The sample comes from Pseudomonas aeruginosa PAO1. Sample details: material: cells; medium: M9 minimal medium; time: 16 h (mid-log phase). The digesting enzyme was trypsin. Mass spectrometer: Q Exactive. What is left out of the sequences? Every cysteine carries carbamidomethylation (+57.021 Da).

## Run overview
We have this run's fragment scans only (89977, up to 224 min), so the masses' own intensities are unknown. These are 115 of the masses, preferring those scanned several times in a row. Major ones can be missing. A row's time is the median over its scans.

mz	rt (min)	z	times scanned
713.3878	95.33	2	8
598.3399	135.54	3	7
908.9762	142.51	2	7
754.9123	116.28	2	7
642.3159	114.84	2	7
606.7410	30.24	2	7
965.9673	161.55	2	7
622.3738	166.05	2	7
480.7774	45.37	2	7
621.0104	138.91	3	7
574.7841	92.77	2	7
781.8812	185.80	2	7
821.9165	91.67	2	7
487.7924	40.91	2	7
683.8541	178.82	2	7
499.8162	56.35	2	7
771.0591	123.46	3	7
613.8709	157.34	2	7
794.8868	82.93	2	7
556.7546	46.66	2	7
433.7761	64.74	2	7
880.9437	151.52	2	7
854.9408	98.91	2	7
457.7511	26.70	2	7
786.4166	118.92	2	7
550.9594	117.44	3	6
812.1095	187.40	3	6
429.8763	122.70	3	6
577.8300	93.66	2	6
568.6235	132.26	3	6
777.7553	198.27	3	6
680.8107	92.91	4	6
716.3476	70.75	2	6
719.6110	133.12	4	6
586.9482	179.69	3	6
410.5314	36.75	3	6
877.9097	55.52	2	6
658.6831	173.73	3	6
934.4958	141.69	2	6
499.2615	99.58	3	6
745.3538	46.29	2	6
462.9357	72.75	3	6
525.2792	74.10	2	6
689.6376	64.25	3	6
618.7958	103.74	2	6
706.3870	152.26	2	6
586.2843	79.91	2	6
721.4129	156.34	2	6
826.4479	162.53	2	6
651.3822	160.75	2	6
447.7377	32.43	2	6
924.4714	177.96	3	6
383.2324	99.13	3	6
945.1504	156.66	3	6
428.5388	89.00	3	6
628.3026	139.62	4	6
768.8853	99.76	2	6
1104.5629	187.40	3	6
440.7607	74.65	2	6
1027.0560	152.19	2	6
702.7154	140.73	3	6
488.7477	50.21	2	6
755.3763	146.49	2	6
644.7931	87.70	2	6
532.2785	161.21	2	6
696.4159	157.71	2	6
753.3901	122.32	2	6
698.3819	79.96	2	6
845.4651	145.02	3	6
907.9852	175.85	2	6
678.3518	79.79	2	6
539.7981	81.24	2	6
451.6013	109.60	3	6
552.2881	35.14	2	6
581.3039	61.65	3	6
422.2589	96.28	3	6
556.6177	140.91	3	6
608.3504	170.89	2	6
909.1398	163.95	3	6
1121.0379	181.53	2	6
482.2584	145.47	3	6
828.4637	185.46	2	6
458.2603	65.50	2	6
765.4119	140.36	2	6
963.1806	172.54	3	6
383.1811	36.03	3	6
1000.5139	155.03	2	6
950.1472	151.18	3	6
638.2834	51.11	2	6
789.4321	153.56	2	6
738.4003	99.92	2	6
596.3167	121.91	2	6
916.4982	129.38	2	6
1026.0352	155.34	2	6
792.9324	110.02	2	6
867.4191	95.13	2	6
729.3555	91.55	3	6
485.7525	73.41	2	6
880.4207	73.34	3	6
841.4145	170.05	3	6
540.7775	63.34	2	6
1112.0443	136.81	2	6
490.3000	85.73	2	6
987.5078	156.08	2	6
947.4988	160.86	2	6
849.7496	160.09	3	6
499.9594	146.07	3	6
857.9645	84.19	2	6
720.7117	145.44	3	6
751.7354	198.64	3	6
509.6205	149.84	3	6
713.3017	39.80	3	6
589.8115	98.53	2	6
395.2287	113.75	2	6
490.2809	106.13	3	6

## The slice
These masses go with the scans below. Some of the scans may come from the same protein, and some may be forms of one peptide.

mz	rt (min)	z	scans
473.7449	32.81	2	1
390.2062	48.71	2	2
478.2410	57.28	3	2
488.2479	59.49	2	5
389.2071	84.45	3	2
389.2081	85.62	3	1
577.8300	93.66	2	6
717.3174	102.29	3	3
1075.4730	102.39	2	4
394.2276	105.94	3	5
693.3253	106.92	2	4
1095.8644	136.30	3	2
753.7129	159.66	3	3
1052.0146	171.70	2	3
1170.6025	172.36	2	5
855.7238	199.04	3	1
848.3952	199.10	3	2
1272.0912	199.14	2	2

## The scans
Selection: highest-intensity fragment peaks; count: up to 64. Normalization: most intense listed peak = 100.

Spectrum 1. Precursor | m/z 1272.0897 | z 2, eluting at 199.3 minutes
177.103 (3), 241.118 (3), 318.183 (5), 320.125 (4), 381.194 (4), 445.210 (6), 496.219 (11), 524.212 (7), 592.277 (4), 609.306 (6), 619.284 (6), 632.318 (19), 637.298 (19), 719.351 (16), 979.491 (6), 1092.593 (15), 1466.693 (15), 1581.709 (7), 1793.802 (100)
Sequence: DGFGFLIPDDGSDDLFLSPTQMR
How sure: highly likely
Ion assignments: 318.183 (internal-GFL); 320.125 (b3); 496.219 (a5); 524.212 (b5); 609.306 (a6); 619.284 (b6-H2O); 632.318 (y5); 637.298 (b6); 719.351 (y6); 1092.593 (y9); 1466.693 (y13); 1581.709 (y14); 1793.802 (y16)

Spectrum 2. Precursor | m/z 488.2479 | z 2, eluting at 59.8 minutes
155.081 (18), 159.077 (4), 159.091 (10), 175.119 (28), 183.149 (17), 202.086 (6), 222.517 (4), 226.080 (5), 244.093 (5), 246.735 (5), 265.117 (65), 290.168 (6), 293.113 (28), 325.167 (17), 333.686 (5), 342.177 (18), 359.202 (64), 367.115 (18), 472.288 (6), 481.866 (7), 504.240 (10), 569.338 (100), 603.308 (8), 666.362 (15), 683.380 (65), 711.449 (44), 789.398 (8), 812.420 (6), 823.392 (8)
Sequence: YENPIPSR
How sure: almost certain
Ion assignments: 175.119 (y1); 226.080 (internal-EN-H2O); 244.093 (internal-EN); 265.117 (a2); 293.113 (b2); 333.686 (y6-NH3²⁺); 342.177 (y3-NH3); 359.202 (y3); 472.288 (y4); 569.338 (y5); 666.362 (y6-NH3); 683.380 (y6); 812.420 (y7)

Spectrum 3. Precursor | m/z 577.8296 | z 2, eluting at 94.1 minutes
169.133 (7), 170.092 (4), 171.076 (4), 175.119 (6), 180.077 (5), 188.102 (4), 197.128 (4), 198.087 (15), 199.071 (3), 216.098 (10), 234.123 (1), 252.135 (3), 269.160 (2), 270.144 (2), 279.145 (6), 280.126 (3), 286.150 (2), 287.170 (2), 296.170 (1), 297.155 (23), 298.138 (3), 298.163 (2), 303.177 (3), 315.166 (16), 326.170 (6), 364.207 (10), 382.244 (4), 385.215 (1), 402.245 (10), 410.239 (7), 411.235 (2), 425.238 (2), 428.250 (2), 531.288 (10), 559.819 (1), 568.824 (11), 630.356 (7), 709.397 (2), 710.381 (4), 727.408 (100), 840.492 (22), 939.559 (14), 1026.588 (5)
Sequence: QSVLPVEVGAR
How sure: almost certain
Ion assignments: 169.133 (internal-PV-CO); 175.119 (y1); 188.102 (a2); 197.128 (internal-PV); 198.087 (b2-H2O); 199.071 (b2-NH3); 216.098 (b2); 286.150 (y3-NH3); 287.170 (a3); 297.155 (b3-H2O); 298.138 (b3-NH3); 303.177 (y3); 315.166 (b3); 326.170 (internal-PVE); 364.207 (y7²⁺); 385.215 (y4-NH3); 402.245 (y4); 410.239 (b4-H2O); 425.238 (internal-PVEV); 428.250 (b4); 531.288 (y5); 568.824 (p-H2O²⁺); 630.356 (y6); 709.397 (y7-H2O); 710.381 (y7-NH3); 727.408 (y7); 840.492 (y8); 939.559 (y9); 1026.588 (y10)

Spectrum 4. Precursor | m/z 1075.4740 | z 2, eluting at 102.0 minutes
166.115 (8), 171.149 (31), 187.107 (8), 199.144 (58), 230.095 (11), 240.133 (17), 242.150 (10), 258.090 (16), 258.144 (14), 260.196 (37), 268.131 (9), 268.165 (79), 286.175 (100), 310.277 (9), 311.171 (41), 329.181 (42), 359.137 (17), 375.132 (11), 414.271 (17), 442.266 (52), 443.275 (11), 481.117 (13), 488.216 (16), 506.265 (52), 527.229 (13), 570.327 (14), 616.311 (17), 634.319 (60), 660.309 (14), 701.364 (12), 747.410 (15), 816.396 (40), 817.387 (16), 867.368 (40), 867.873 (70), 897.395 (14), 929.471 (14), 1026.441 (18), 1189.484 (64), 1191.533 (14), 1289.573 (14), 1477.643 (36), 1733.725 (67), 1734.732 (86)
Sequence: VVSMPCTSVYEQQDESYK
How sure: highly likely
Ion assignments: 171.149 (a2); 199.144 (b2); 268.165 (b3-H2O); 286.175 (b3); 359.137 (internal-PCT); 867.368 (y14²⁺); 867.873 (y14²⁺+i); 897.395 (y7); 1026.441 (y8); 1189.484 (y9); 1733.725 (y14); 1734.732 (y14+i)

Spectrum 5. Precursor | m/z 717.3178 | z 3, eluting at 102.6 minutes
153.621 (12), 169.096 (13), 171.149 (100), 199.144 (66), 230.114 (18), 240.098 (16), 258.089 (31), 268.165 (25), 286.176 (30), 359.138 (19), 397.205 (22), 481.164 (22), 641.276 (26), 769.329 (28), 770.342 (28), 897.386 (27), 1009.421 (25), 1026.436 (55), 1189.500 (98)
Same neutral mass as scan 4, in a different charge state. Shared peaks include that scan's b2, b3, y7, y8 and y9.
Sequence: VVSMPCTSVYEQQDESYK
How sure: highly likely
Ion assignments: 171.149 (a2); 199.144 (b2); 258.089 (internal-PC); 268.165 (b3-H2O); 286.176 (b3); 359.138 (internal-PCT); 397.205 (y3); 641.276 (y5); 769.329 (y6); 897.386 (y7); 1026.436 (y8); 1189.500 (y9)

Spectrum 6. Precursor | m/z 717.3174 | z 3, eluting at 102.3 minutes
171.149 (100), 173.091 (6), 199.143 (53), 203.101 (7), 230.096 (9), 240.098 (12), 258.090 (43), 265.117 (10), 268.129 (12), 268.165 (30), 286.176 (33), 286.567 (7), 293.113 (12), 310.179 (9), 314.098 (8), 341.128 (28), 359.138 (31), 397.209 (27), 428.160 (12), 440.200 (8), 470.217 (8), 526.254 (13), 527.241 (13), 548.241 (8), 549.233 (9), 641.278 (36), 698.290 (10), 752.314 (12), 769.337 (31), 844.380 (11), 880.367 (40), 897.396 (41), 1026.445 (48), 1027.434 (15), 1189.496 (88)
The same precursor as scan 5 and at about the same time. The peaks in common include that scan's b2, b3, y3, y5, y6, y7, y8 and y9.
Sequence: VVSMPCTSVYEQQDESYK
How sure: almost certain
Ion assignments: 171.149 (a2); 199.143 (b2); 230.096 (internal-PC-CO); 258.090 (internal-PC); 265.117 (internal-YE-CO); 268.165 (b3-H2O); 286.176 (b3); 293.113 (internal-YE); 310.179 (y2); 341.128 (internal-PCT-H2O); 359.138 (internal-PCT); 397.209 (y3); 440.200 (y7-H2O²⁺); 526.254 (y4); 549.233 (internal-YEQQ); 641.278 (y5); 752.314 (y6-NH3); 769.337 (y6); 844.380 (b8-H2O); 880.367 (y7-NH3); 897.396 (y7); 1026.445 (y8); 1189.496 (y9)

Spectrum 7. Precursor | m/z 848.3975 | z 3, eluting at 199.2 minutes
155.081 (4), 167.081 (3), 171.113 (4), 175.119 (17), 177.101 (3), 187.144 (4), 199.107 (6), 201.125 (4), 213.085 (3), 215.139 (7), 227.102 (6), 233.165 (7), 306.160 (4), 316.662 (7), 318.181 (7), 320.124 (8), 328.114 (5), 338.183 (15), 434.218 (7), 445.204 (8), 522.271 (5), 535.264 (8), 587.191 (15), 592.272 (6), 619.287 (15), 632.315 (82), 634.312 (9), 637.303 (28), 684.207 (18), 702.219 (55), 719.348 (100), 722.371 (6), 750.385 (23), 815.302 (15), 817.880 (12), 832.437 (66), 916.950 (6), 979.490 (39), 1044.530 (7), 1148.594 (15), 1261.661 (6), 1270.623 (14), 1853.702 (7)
Same neutral mass as scan 1, in a different charge state and at about the same time. Recurring here: scan 1's b3, b6, y5 and y6.
Sequence: DGFGFLIPDDGSDDLFLSPTQMR
How sure: almost certain
Ion assignments: 171.113 (internal-PT-CO); 175.119 (y1); 199.107 (internal-PT); 201.125 (internal-LS); 213.085 (internal-PD); 306.160 (y2); 316.662 (y5²⁺); 318.181 (internal-GFL); 320.124 (b3); 328.114 (internal-PDD); 434.218 (y3); 535.264 (y4); 587.191 (internal-PDDGSD); 619.287 (b6-H2O); 632.315 (y5); 637.303 (b6); 719.348 (y6); 750.385 (b7); 832.437 (y7); 979.490 (y8)

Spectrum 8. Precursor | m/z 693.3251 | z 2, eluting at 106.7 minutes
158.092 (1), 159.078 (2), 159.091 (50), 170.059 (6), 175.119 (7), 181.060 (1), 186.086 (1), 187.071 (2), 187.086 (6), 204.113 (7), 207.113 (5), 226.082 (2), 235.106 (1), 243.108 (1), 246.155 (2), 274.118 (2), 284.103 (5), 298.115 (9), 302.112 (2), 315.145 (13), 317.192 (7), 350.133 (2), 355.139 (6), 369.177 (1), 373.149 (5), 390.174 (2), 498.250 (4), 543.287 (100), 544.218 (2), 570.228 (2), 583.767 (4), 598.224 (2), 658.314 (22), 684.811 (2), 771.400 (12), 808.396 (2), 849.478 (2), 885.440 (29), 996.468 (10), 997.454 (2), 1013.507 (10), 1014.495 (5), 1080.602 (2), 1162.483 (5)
Sequence: ADWQNLDPEAAR
How sure: almost certain
Ion assignments: 158.092 (y1-NH3); 159.078 (a2); 159.091 (immonium W); 175.119 (y1); 187.071 (b2); 243.108 (internal-QN); 246.155 (y2); 274.118 (internal-DW-CO); 302.112 (internal-DW); 315.145 (internal-WQ); 317.192 (y3); 355.139 (b3-H2O); 369.177 (internal-PEAA); 373.149 (b3); 498.250 (y9-H2O²⁺); 543.287 (y5); 544.218 (internal-DWQN); 598.224 (b5-NH3); 658.314 (y6); 684.811 (p-NH3²⁺); 771.400 (y7); 885.440 (y8); 996.468 (y9-NH3); 1013.507 (y9)

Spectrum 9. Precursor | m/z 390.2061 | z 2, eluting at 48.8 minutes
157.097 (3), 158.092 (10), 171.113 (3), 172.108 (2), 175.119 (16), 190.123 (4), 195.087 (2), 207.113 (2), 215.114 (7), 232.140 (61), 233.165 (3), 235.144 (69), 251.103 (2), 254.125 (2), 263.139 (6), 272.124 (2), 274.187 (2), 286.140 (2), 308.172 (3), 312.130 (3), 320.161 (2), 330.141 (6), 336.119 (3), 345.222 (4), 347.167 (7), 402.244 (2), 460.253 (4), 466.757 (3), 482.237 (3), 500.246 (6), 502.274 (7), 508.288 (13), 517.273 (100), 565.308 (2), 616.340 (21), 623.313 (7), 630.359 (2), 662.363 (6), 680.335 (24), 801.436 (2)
Sequence: YVGLDGR
How sure: almost certain
Ion assignments: 157.097 (internal-VG); 158.092 (y1-NH3); 171.113 (internal-GL); 175.119 (y1); 215.114 (y2-NH3); 232.140 (y2); 235.144 (a2); 263.139 (b2); 286.140 (internal-GLD); 320.161 (b3); 330.141 (y3-NH3); 347.167 (y3); 460.253 (y4); 500.246 (y5-NH3); 517.273 (y5); 616.340 (y6)

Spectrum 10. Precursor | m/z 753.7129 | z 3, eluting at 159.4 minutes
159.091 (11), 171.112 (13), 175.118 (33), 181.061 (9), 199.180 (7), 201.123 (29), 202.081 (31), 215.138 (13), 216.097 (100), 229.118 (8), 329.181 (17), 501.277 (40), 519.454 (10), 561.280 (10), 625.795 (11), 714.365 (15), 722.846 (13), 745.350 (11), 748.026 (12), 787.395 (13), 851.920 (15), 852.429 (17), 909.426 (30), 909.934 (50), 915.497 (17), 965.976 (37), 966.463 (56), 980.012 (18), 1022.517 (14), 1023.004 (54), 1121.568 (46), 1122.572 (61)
Sequence: SQLLDEFGLAGEEPEEALRR
How sure: highly likely
Ion assignments: 175.118 (y1); 216.097 (b2); 329.181 (b3); 787.395 (y14²⁺); 851.920 (y15²⁺); 852.429 (y15²⁺+i); 909.426 (y16²⁺); 909.934 (y16²⁺+i); 965.976 (y17²⁺); 1022.517 (y18²⁺)

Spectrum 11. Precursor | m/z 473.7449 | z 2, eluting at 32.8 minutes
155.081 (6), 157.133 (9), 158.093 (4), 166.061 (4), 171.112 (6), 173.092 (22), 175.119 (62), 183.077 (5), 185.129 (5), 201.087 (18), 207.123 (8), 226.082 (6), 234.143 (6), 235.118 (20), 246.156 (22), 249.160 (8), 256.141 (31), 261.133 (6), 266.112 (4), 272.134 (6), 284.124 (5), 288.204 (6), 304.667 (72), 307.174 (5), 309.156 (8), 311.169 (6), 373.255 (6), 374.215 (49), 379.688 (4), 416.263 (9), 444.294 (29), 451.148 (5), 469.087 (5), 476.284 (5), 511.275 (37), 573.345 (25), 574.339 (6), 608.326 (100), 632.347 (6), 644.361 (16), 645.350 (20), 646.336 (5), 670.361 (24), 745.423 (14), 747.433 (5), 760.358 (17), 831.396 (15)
Sequence: (pyro)-QNLPHQAR
How sure: almost certain
Ion assignments: 158.093 (y1-NH3); 175.119 (y1); 207.123 (internal-PH-CO); 226.082 (b2); 235.118 (internal-PH); 246.156 (y2); 256.141 (y4²⁺); 304.667 (y5²⁺); 311.169 (a3); 374.215 (y3); 511.275 (y4); 608.326 (y5)

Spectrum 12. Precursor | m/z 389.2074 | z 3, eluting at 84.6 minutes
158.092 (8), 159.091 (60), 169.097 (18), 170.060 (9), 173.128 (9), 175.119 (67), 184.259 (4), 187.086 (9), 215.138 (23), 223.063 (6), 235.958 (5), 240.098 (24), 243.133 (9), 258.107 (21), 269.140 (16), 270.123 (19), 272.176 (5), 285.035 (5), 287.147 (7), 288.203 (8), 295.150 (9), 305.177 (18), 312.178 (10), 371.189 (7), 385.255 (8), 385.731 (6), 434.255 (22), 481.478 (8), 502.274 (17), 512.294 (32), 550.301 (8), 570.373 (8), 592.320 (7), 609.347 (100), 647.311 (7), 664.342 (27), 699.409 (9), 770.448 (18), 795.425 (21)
Sequence: IEQWPSIHR
How sure: almost certain
Ion assignments: 158.092 (y1-NH3); 159.091 (immonium W); 175.119 (y1); 215.138 (a2); 240.098 (internal-EQ-H2O); 243.133 (b2); 258.107 (internal-EQ); 295.150 (y2-NH3); 305.177 (y5²⁺); 312.178 (y2); 371.189 (b3); 512.294 (y4); 592.320 (y5-NH3); 609.347 (y5); 795.425 (y6)
Likely co-fragmented peptide: LWPAEGKPLR (3+, m/z 389.56): 288.203 (y2); 385.255 (y3); 570.373 (y5); 699.409 (y6); 770.448 (y7)

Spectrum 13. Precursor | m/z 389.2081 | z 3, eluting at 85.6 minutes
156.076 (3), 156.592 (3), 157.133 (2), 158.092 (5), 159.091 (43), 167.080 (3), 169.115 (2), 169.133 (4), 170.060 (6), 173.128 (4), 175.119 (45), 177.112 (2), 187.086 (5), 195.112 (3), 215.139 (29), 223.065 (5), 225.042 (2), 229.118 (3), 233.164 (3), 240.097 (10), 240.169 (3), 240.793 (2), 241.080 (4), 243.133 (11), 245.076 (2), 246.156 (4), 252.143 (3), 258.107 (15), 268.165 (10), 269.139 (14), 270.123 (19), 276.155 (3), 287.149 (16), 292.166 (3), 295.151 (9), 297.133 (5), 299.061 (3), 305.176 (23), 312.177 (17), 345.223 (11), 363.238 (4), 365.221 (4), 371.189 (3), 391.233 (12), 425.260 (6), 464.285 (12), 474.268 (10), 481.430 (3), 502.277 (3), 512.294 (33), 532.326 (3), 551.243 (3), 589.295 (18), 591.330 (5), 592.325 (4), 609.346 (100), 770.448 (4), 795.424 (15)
Same precursor as scan 12. Recurring here: that scan's b2, b3, y1, y2, y4, y5, y5²⁺ and y6.
Sequence: IEQWPSIHR
How sure: almost certain
Ion assignments: 156.592 (y2²⁺); 158.092 (y1-NH3); 159.091 (immonium W); 175.119 (y1); 215.139 (a2); 240.097 (internal-EQ-H2O); 243.133 (b2); 258.107 (internal-EQ); 295.151 (y2-NH3); 305.176 (y5²⁺); 312.177 (y2); 371.189 (b3); 425.260 (y3); 512.294 (y4); 591.330 (y5-H2O); 609.346 (y5); 795.424 (y6)

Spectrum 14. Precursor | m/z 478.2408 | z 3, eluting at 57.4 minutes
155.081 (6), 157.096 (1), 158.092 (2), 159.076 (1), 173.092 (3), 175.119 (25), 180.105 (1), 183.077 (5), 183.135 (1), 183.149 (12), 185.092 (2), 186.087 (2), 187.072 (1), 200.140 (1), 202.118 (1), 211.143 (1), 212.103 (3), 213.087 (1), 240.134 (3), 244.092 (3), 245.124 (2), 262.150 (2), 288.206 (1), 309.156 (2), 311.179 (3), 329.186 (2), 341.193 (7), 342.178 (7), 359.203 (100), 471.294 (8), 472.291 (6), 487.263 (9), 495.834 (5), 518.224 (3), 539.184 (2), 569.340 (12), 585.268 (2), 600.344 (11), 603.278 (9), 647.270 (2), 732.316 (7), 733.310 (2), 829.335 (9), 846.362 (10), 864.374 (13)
Compared with scan 2, this peptide measures about 457.22 Da heavier. The peaks in common include scan 2's y1, y3, y4 and y5.
Sequence: EAEKYENPIPSR
How sure: highly likely
Ion assignments: 157.096 (internal-PS-CO); 158.092 (y1-NH3); 173.092 (a2); 175.119 (y1); 180.105 (y3²⁺); 183.077 (b2-H2O); 183.149 (internal-PI-CO); 185.092 (internal-PS); 211.143 (internal-PI); 212.103 (internal-NP); 244.092 (internal-EN); 245.124 (y2-NH3); 262.150 (y2); 341.193 (y3-H2O); 342.178 (y3-NH3); 359.203 (y3); 472.291 (y4); 569.340 (y5); 603.278 (b5-H2O); 732.316 (b6-H2O); 733.310 (b6-NH3); 846.362 (b7-H2O); 864.374 (b7)

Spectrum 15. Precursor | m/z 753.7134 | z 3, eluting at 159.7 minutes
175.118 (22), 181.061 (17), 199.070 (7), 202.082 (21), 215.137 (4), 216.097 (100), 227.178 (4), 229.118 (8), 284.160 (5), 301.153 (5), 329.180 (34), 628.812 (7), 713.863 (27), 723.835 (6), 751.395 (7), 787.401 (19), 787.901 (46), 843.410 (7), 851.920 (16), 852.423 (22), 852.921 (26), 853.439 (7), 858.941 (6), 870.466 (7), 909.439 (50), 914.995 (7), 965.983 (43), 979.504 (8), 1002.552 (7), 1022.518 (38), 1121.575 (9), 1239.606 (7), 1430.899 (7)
The same precursor as scan 10 and at about the same time. The peaks in common include that scan's b2, b3, y1, y14²⁺, y15²⁺, y16²⁺, y17²⁺ and y18²⁺.
Sequence: SQLLDEFGLAGEEPEEALRR
How sure: highly likely
Ion assignments: 175.118 (y1); 199.070 (b2-NH3); 216.097 (b2); 229.118 (internal-LD); 329.180 (b3); 628.812 (y11²⁺); 713.863 (y13²⁺); 787.401 (y14²⁺); 843.410 (y15-NH3²⁺); 851.920 (y15²⁺); 852.423 (y15²⁺+i); 852.921 (y15²⁺+2i); 853.439 (y7-NH3); 870.466 (y7); 909.439 (y16²⁺); 965.983 (y17²⁺); 1022.518 (y18²⁺); 1239.606 (y11-NH3)

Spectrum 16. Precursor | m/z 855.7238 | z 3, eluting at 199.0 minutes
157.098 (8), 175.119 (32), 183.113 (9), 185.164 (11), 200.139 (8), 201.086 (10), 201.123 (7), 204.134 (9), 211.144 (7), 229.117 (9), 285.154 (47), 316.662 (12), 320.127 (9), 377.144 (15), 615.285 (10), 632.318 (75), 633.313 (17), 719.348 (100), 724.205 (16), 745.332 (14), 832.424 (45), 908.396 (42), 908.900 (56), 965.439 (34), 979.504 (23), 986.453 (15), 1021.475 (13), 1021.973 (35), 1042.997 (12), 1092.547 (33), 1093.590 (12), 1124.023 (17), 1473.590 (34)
Sequence: DGFGFLIPDDGSDDLFLSPTQMR with a sodium ion in place of a proton (+21.982 Da) (unlocalised)
How sure: about even
Ion assignments: 175.119 (y1); 183.113 (internal-LS-H2O); 201.123 (internal-LS); 211.144 (internal-IP); 229.117 (internal-DL); 316.662 (y5²⁺); 320.127 (b3); 377.144 (b4); 615.285 (y5-NH3); 632.318 (y5); 719.348 (y6); 832.424 (y7); 908.396 (y16²⁺); 908.900 (y16²⁺+i); 979.504 (y8); 1021.475 (y18²⁺); 1473.590 (b14)

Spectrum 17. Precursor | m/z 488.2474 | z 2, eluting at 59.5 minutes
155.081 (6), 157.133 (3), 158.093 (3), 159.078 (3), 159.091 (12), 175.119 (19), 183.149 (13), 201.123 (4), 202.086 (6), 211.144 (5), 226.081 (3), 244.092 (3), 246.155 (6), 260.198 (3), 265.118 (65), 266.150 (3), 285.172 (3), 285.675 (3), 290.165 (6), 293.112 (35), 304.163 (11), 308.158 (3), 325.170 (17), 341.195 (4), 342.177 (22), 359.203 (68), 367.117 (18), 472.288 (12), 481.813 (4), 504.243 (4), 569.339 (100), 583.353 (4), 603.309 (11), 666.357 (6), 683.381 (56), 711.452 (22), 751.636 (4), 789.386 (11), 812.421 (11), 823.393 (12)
Same precursor as scan 2 and at about the same time. Recurring here: scan 2's b2, y1, y3, y4, y5, y6 and y7.
Sequence: YENPIPSR
How sure: almost certain
Ion assignments: 158.093 (y1-NH3); 175.119 (y1); 183.149 (internal-PI-CO); 211.144 (internal-PI); 226.081 (internal-EN-H2O); 244.092 (internal-EN); 265.118 (a2); 285.172 (y5²⁺); 293.112 (b2); 341.195 (y3-H2O); 342.177 (y3-NH3); 359.203 (y3); 472.288 (y4); 569.339 (y5); 666.357 (y6-NH3); 683.381 (y6); 812.421 (y7)

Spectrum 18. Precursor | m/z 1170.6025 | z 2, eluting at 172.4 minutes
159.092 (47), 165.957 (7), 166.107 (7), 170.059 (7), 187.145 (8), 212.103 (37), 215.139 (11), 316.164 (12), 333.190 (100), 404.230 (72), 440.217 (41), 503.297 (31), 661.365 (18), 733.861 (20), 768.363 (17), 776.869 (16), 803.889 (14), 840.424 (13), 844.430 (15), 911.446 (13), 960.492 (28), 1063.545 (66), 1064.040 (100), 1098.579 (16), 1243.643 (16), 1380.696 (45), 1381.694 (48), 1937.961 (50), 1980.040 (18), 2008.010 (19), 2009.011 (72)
Sequence: LTPNLDTWRPADAVESAVAWK
How sure: highly likely
Ion assignments: 159.092 (immonium W); 187.145 (a2); 212.103 (internal-PN); 215.139 (b2); 316.164 (y2-NH3); 333.190 (y2); 404.230 (y3); 440.217 (internal-PNLD); 503.297 (y4); 661.365 (y6); 840.424 (b15²⁺); 960.492 (b18-NH3²⁺); 1063.545 (y19²⁺); 1064.040 (y19²⁺+i); 1243.643 (y12); 1380.696 (b12); 1381.694 (b12+i); 2008.010 (b19)

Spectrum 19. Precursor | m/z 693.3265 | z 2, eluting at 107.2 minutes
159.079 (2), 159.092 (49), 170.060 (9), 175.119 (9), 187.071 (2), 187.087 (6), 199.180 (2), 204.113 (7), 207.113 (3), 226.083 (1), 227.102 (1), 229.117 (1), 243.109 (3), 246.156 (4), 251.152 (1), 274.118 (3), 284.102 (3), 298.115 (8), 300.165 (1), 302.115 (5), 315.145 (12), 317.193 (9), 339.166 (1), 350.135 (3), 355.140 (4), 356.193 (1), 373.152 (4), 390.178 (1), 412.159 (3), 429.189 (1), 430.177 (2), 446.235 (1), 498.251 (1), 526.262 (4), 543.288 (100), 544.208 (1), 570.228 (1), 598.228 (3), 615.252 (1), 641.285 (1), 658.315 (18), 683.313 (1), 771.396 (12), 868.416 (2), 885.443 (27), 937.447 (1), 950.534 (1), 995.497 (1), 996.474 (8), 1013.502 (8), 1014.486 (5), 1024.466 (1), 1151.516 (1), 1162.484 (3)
Same precursor as scan 8 and at about the same time. Recurring here: that scan's y1, y2, y3, y5, y6, y7, y8 and y9.
Sequence: ADWQNLDPEAAR
How sure: almost certain
Ion assignments: 159.079 (a2); 159.092 (immonium W); 175.119 (y1); 187.071 (b2); 227.102 (internal-PE); 229.117 (internal-LD); 243.109 (internal-QN); 246.156 (y2); 274.118 (internal-DW-CO); 300.165 (y3-NH3); 302.115 (internal-DW); 315.145 (internal-WQ); 317.193 (y3); 355.140 (b3-H2O); 356.193 (internal-QNL); 373.152 (b3); 429.189 (internal-WQN); 446.235 (y4); 498.251 (y9-H2O²⁺); 526.262 (y5-NH3); 543.288 (y5); 598.228 (b5-NH3); 615.252 (b5); 641.285 (y6-NH3); 658.315 (y6); 771.396 (y7); 868.416 (y8-NH3); 885.443 (y8); 995.497 (y9-H2O); 996.474 (y9-NH3); 1013.502 (y9)

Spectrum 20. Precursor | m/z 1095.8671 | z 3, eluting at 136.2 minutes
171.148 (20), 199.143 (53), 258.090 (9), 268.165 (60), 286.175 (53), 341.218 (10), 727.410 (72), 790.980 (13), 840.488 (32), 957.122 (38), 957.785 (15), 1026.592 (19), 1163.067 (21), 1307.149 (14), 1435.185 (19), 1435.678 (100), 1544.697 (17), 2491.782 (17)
Compared with scan 4, this peptide measures about 1135.65 Da heavier. Recurring here: scan 4's b2 and b3. Moved by the same mass, divided by the ion's charge: scan 4's y14²⁺ to 1435.185 (y25²⁺ here).
Sequence: VVSMPCTSVYEQQDESYKQSVLPVEVGAR
How sure: highly likely
Ion assignments: 171.148 (a2); 199.143 (b2); 258.090 (internal-PC); 268.165 (b3-H2O); 286.175 (b3); 727.410 (y7); 840.488 (y8); 1026.592 (y10); 1163.067 (y20²⁺); 1435.185 (y25²⁺)

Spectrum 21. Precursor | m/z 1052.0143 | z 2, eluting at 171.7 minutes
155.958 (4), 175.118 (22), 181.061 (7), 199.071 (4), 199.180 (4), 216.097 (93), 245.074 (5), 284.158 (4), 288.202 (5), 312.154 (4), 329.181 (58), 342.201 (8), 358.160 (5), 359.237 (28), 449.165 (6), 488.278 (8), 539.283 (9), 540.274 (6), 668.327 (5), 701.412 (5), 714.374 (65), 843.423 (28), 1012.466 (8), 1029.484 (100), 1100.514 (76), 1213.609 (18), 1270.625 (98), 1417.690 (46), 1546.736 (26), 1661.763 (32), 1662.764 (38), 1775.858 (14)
Compared with scan 10, this peptide measures about 156.10 Da lighter. Recurring here: that scan's b2, b3 and y1.
Sequence: SQLLDEFGLAGEEPEEALR
How sure: almost certain
Ion assignments: 175.118 (y1); 199.071 (b2-NH3); 216.097 (b2); 245.074 (internal-DE); 288.202 (y2); 312.154 (b3-NH3); 329.181 (b3); 342.201 (internal-LLD); 358.160 (internal-LDE); 359.237 (y3); 449.165 (internal-DEFG); 488.278 (y4); 539.283 (b5-H2O); 668.327 (b6-H2O); 714.374 (y6); 843.423 (y7); 1012.466 (y9-NH3); 1029.484 (y9); 1100.514 (y10); 1213.609 (y11); 1270.625 (y12); 1417.690 (y13); 1546.736 (y14); 1661.763 (y15); 1662.764 (y15+i)

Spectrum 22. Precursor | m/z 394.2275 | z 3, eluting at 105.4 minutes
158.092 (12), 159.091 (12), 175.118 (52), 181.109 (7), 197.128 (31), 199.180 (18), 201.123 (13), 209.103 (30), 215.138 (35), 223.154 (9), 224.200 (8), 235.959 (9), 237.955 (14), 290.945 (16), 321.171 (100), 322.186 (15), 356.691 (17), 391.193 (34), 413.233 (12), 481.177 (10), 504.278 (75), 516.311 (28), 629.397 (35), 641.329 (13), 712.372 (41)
Sequence: ELILAHLSER
How sure: almost certain
Ion assignments: 158.092 (y1-NH3); 175.118 (y1); 181.109 (internal-AH-CO); 201.123 (internal-LS); 209.103 (internal-AH); 215.138 (a2); 321.171 (y5²⁺); 322.186 (internal-LAH); 356.691 (y6²⁺); 391.193 (y3); 413.233 (y7²⁺); 504.278 (y4); 641.329 (y5); 712.372 (y6)

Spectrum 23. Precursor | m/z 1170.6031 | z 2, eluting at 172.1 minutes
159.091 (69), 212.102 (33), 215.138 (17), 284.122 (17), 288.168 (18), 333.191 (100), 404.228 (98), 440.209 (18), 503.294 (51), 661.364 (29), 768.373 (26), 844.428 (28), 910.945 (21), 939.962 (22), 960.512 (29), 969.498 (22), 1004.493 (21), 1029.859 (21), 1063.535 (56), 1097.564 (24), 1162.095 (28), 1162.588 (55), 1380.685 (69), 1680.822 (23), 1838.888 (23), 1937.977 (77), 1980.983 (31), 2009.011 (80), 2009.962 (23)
Same precursor as scan 18 and at about the same time. Shared peaks include that scan's b2, b12, y2, y3, y4, y6 and y19²⁺.
Sequence: LTPNLDTWRPADAVESAVAWK
How sure: highly likely
Ion assignments: 159.091 (immonium W); 212.102 (internal-PN); 215.138 (b2); 284.122 (internal-PAD); 333.191 (y2); 404.228 (y3); 440.209 (internal-PNLD); 503.294 (y4); 661.364 (y6); 910.945 (b17-NH3²⁺); 960.512 (y9); 1063.535 (y19²⁺); 1097.564 (b9); 1162.095 (p-NH3²⁺); 1162.588 (p-NH3²⁺+i); 1380.685 (b12)

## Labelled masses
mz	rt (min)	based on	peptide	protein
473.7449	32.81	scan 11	(pyro)-QNLPHQAR	tktA
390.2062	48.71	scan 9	YVGLDGR	tktA
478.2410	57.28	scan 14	EAEKYENPIPSR	rnr
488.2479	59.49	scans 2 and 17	YENPIPSR	rnr
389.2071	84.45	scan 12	IEQWPSIHR	rnr
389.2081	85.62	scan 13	IEQWPSIHR	rnr
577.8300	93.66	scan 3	QSVLPVEVGAR	tktA
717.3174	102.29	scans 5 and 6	VVSMPCTSVYEQQDESYK	tktA
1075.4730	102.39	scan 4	VVSMPCTSVYEQQDESYK	tktA
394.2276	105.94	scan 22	ELILAHLSER	rnr
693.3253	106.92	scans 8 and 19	ADWQNLDPEAAR	rnr
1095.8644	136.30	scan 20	VVSMPCTSVYEQQDESYKQSVLPVEVGAR	tktA
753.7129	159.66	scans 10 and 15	SQLLDEFGLAGEEPEEALRR	rnr
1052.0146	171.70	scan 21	SQLLDEFGLAGEEPEEALR	rnr
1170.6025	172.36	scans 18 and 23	LTPNLDTWRPADAVESAVAWK	tktA
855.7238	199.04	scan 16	DGFGFLIPDDGSDDLFLSPTQMR with a sodium ion in place of a proton (+21.982 Da) (unlocalised) (only a guess)	rnr, if the peptide is right
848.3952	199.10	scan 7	DGFGFLIPDDGSDDLFLSPTQMR	rnr
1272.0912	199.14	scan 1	DGFGFLIPDDGSDDLFLSPTQMR	rnr

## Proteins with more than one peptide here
- Scans 1, 2, 7, 8, 10, 12, 13, 14, 15, 17, 19, 21 and 22: 8 peptides of Ribonuclease R (rnr, Q9HUM7). These scans cover residues 2-35, 42-61, 98-120 and 200-208 of its 904 residues. Scan 16 may belong here too.
- Scans 3, 4, 5, 6, 9, 11, 18, 20 and 23: 6 peptides of Transketolase (tktA, Q9I5Y8). These scans cover residues 484-504, 521-528, 580-608 and 622-628 of its 665 residues.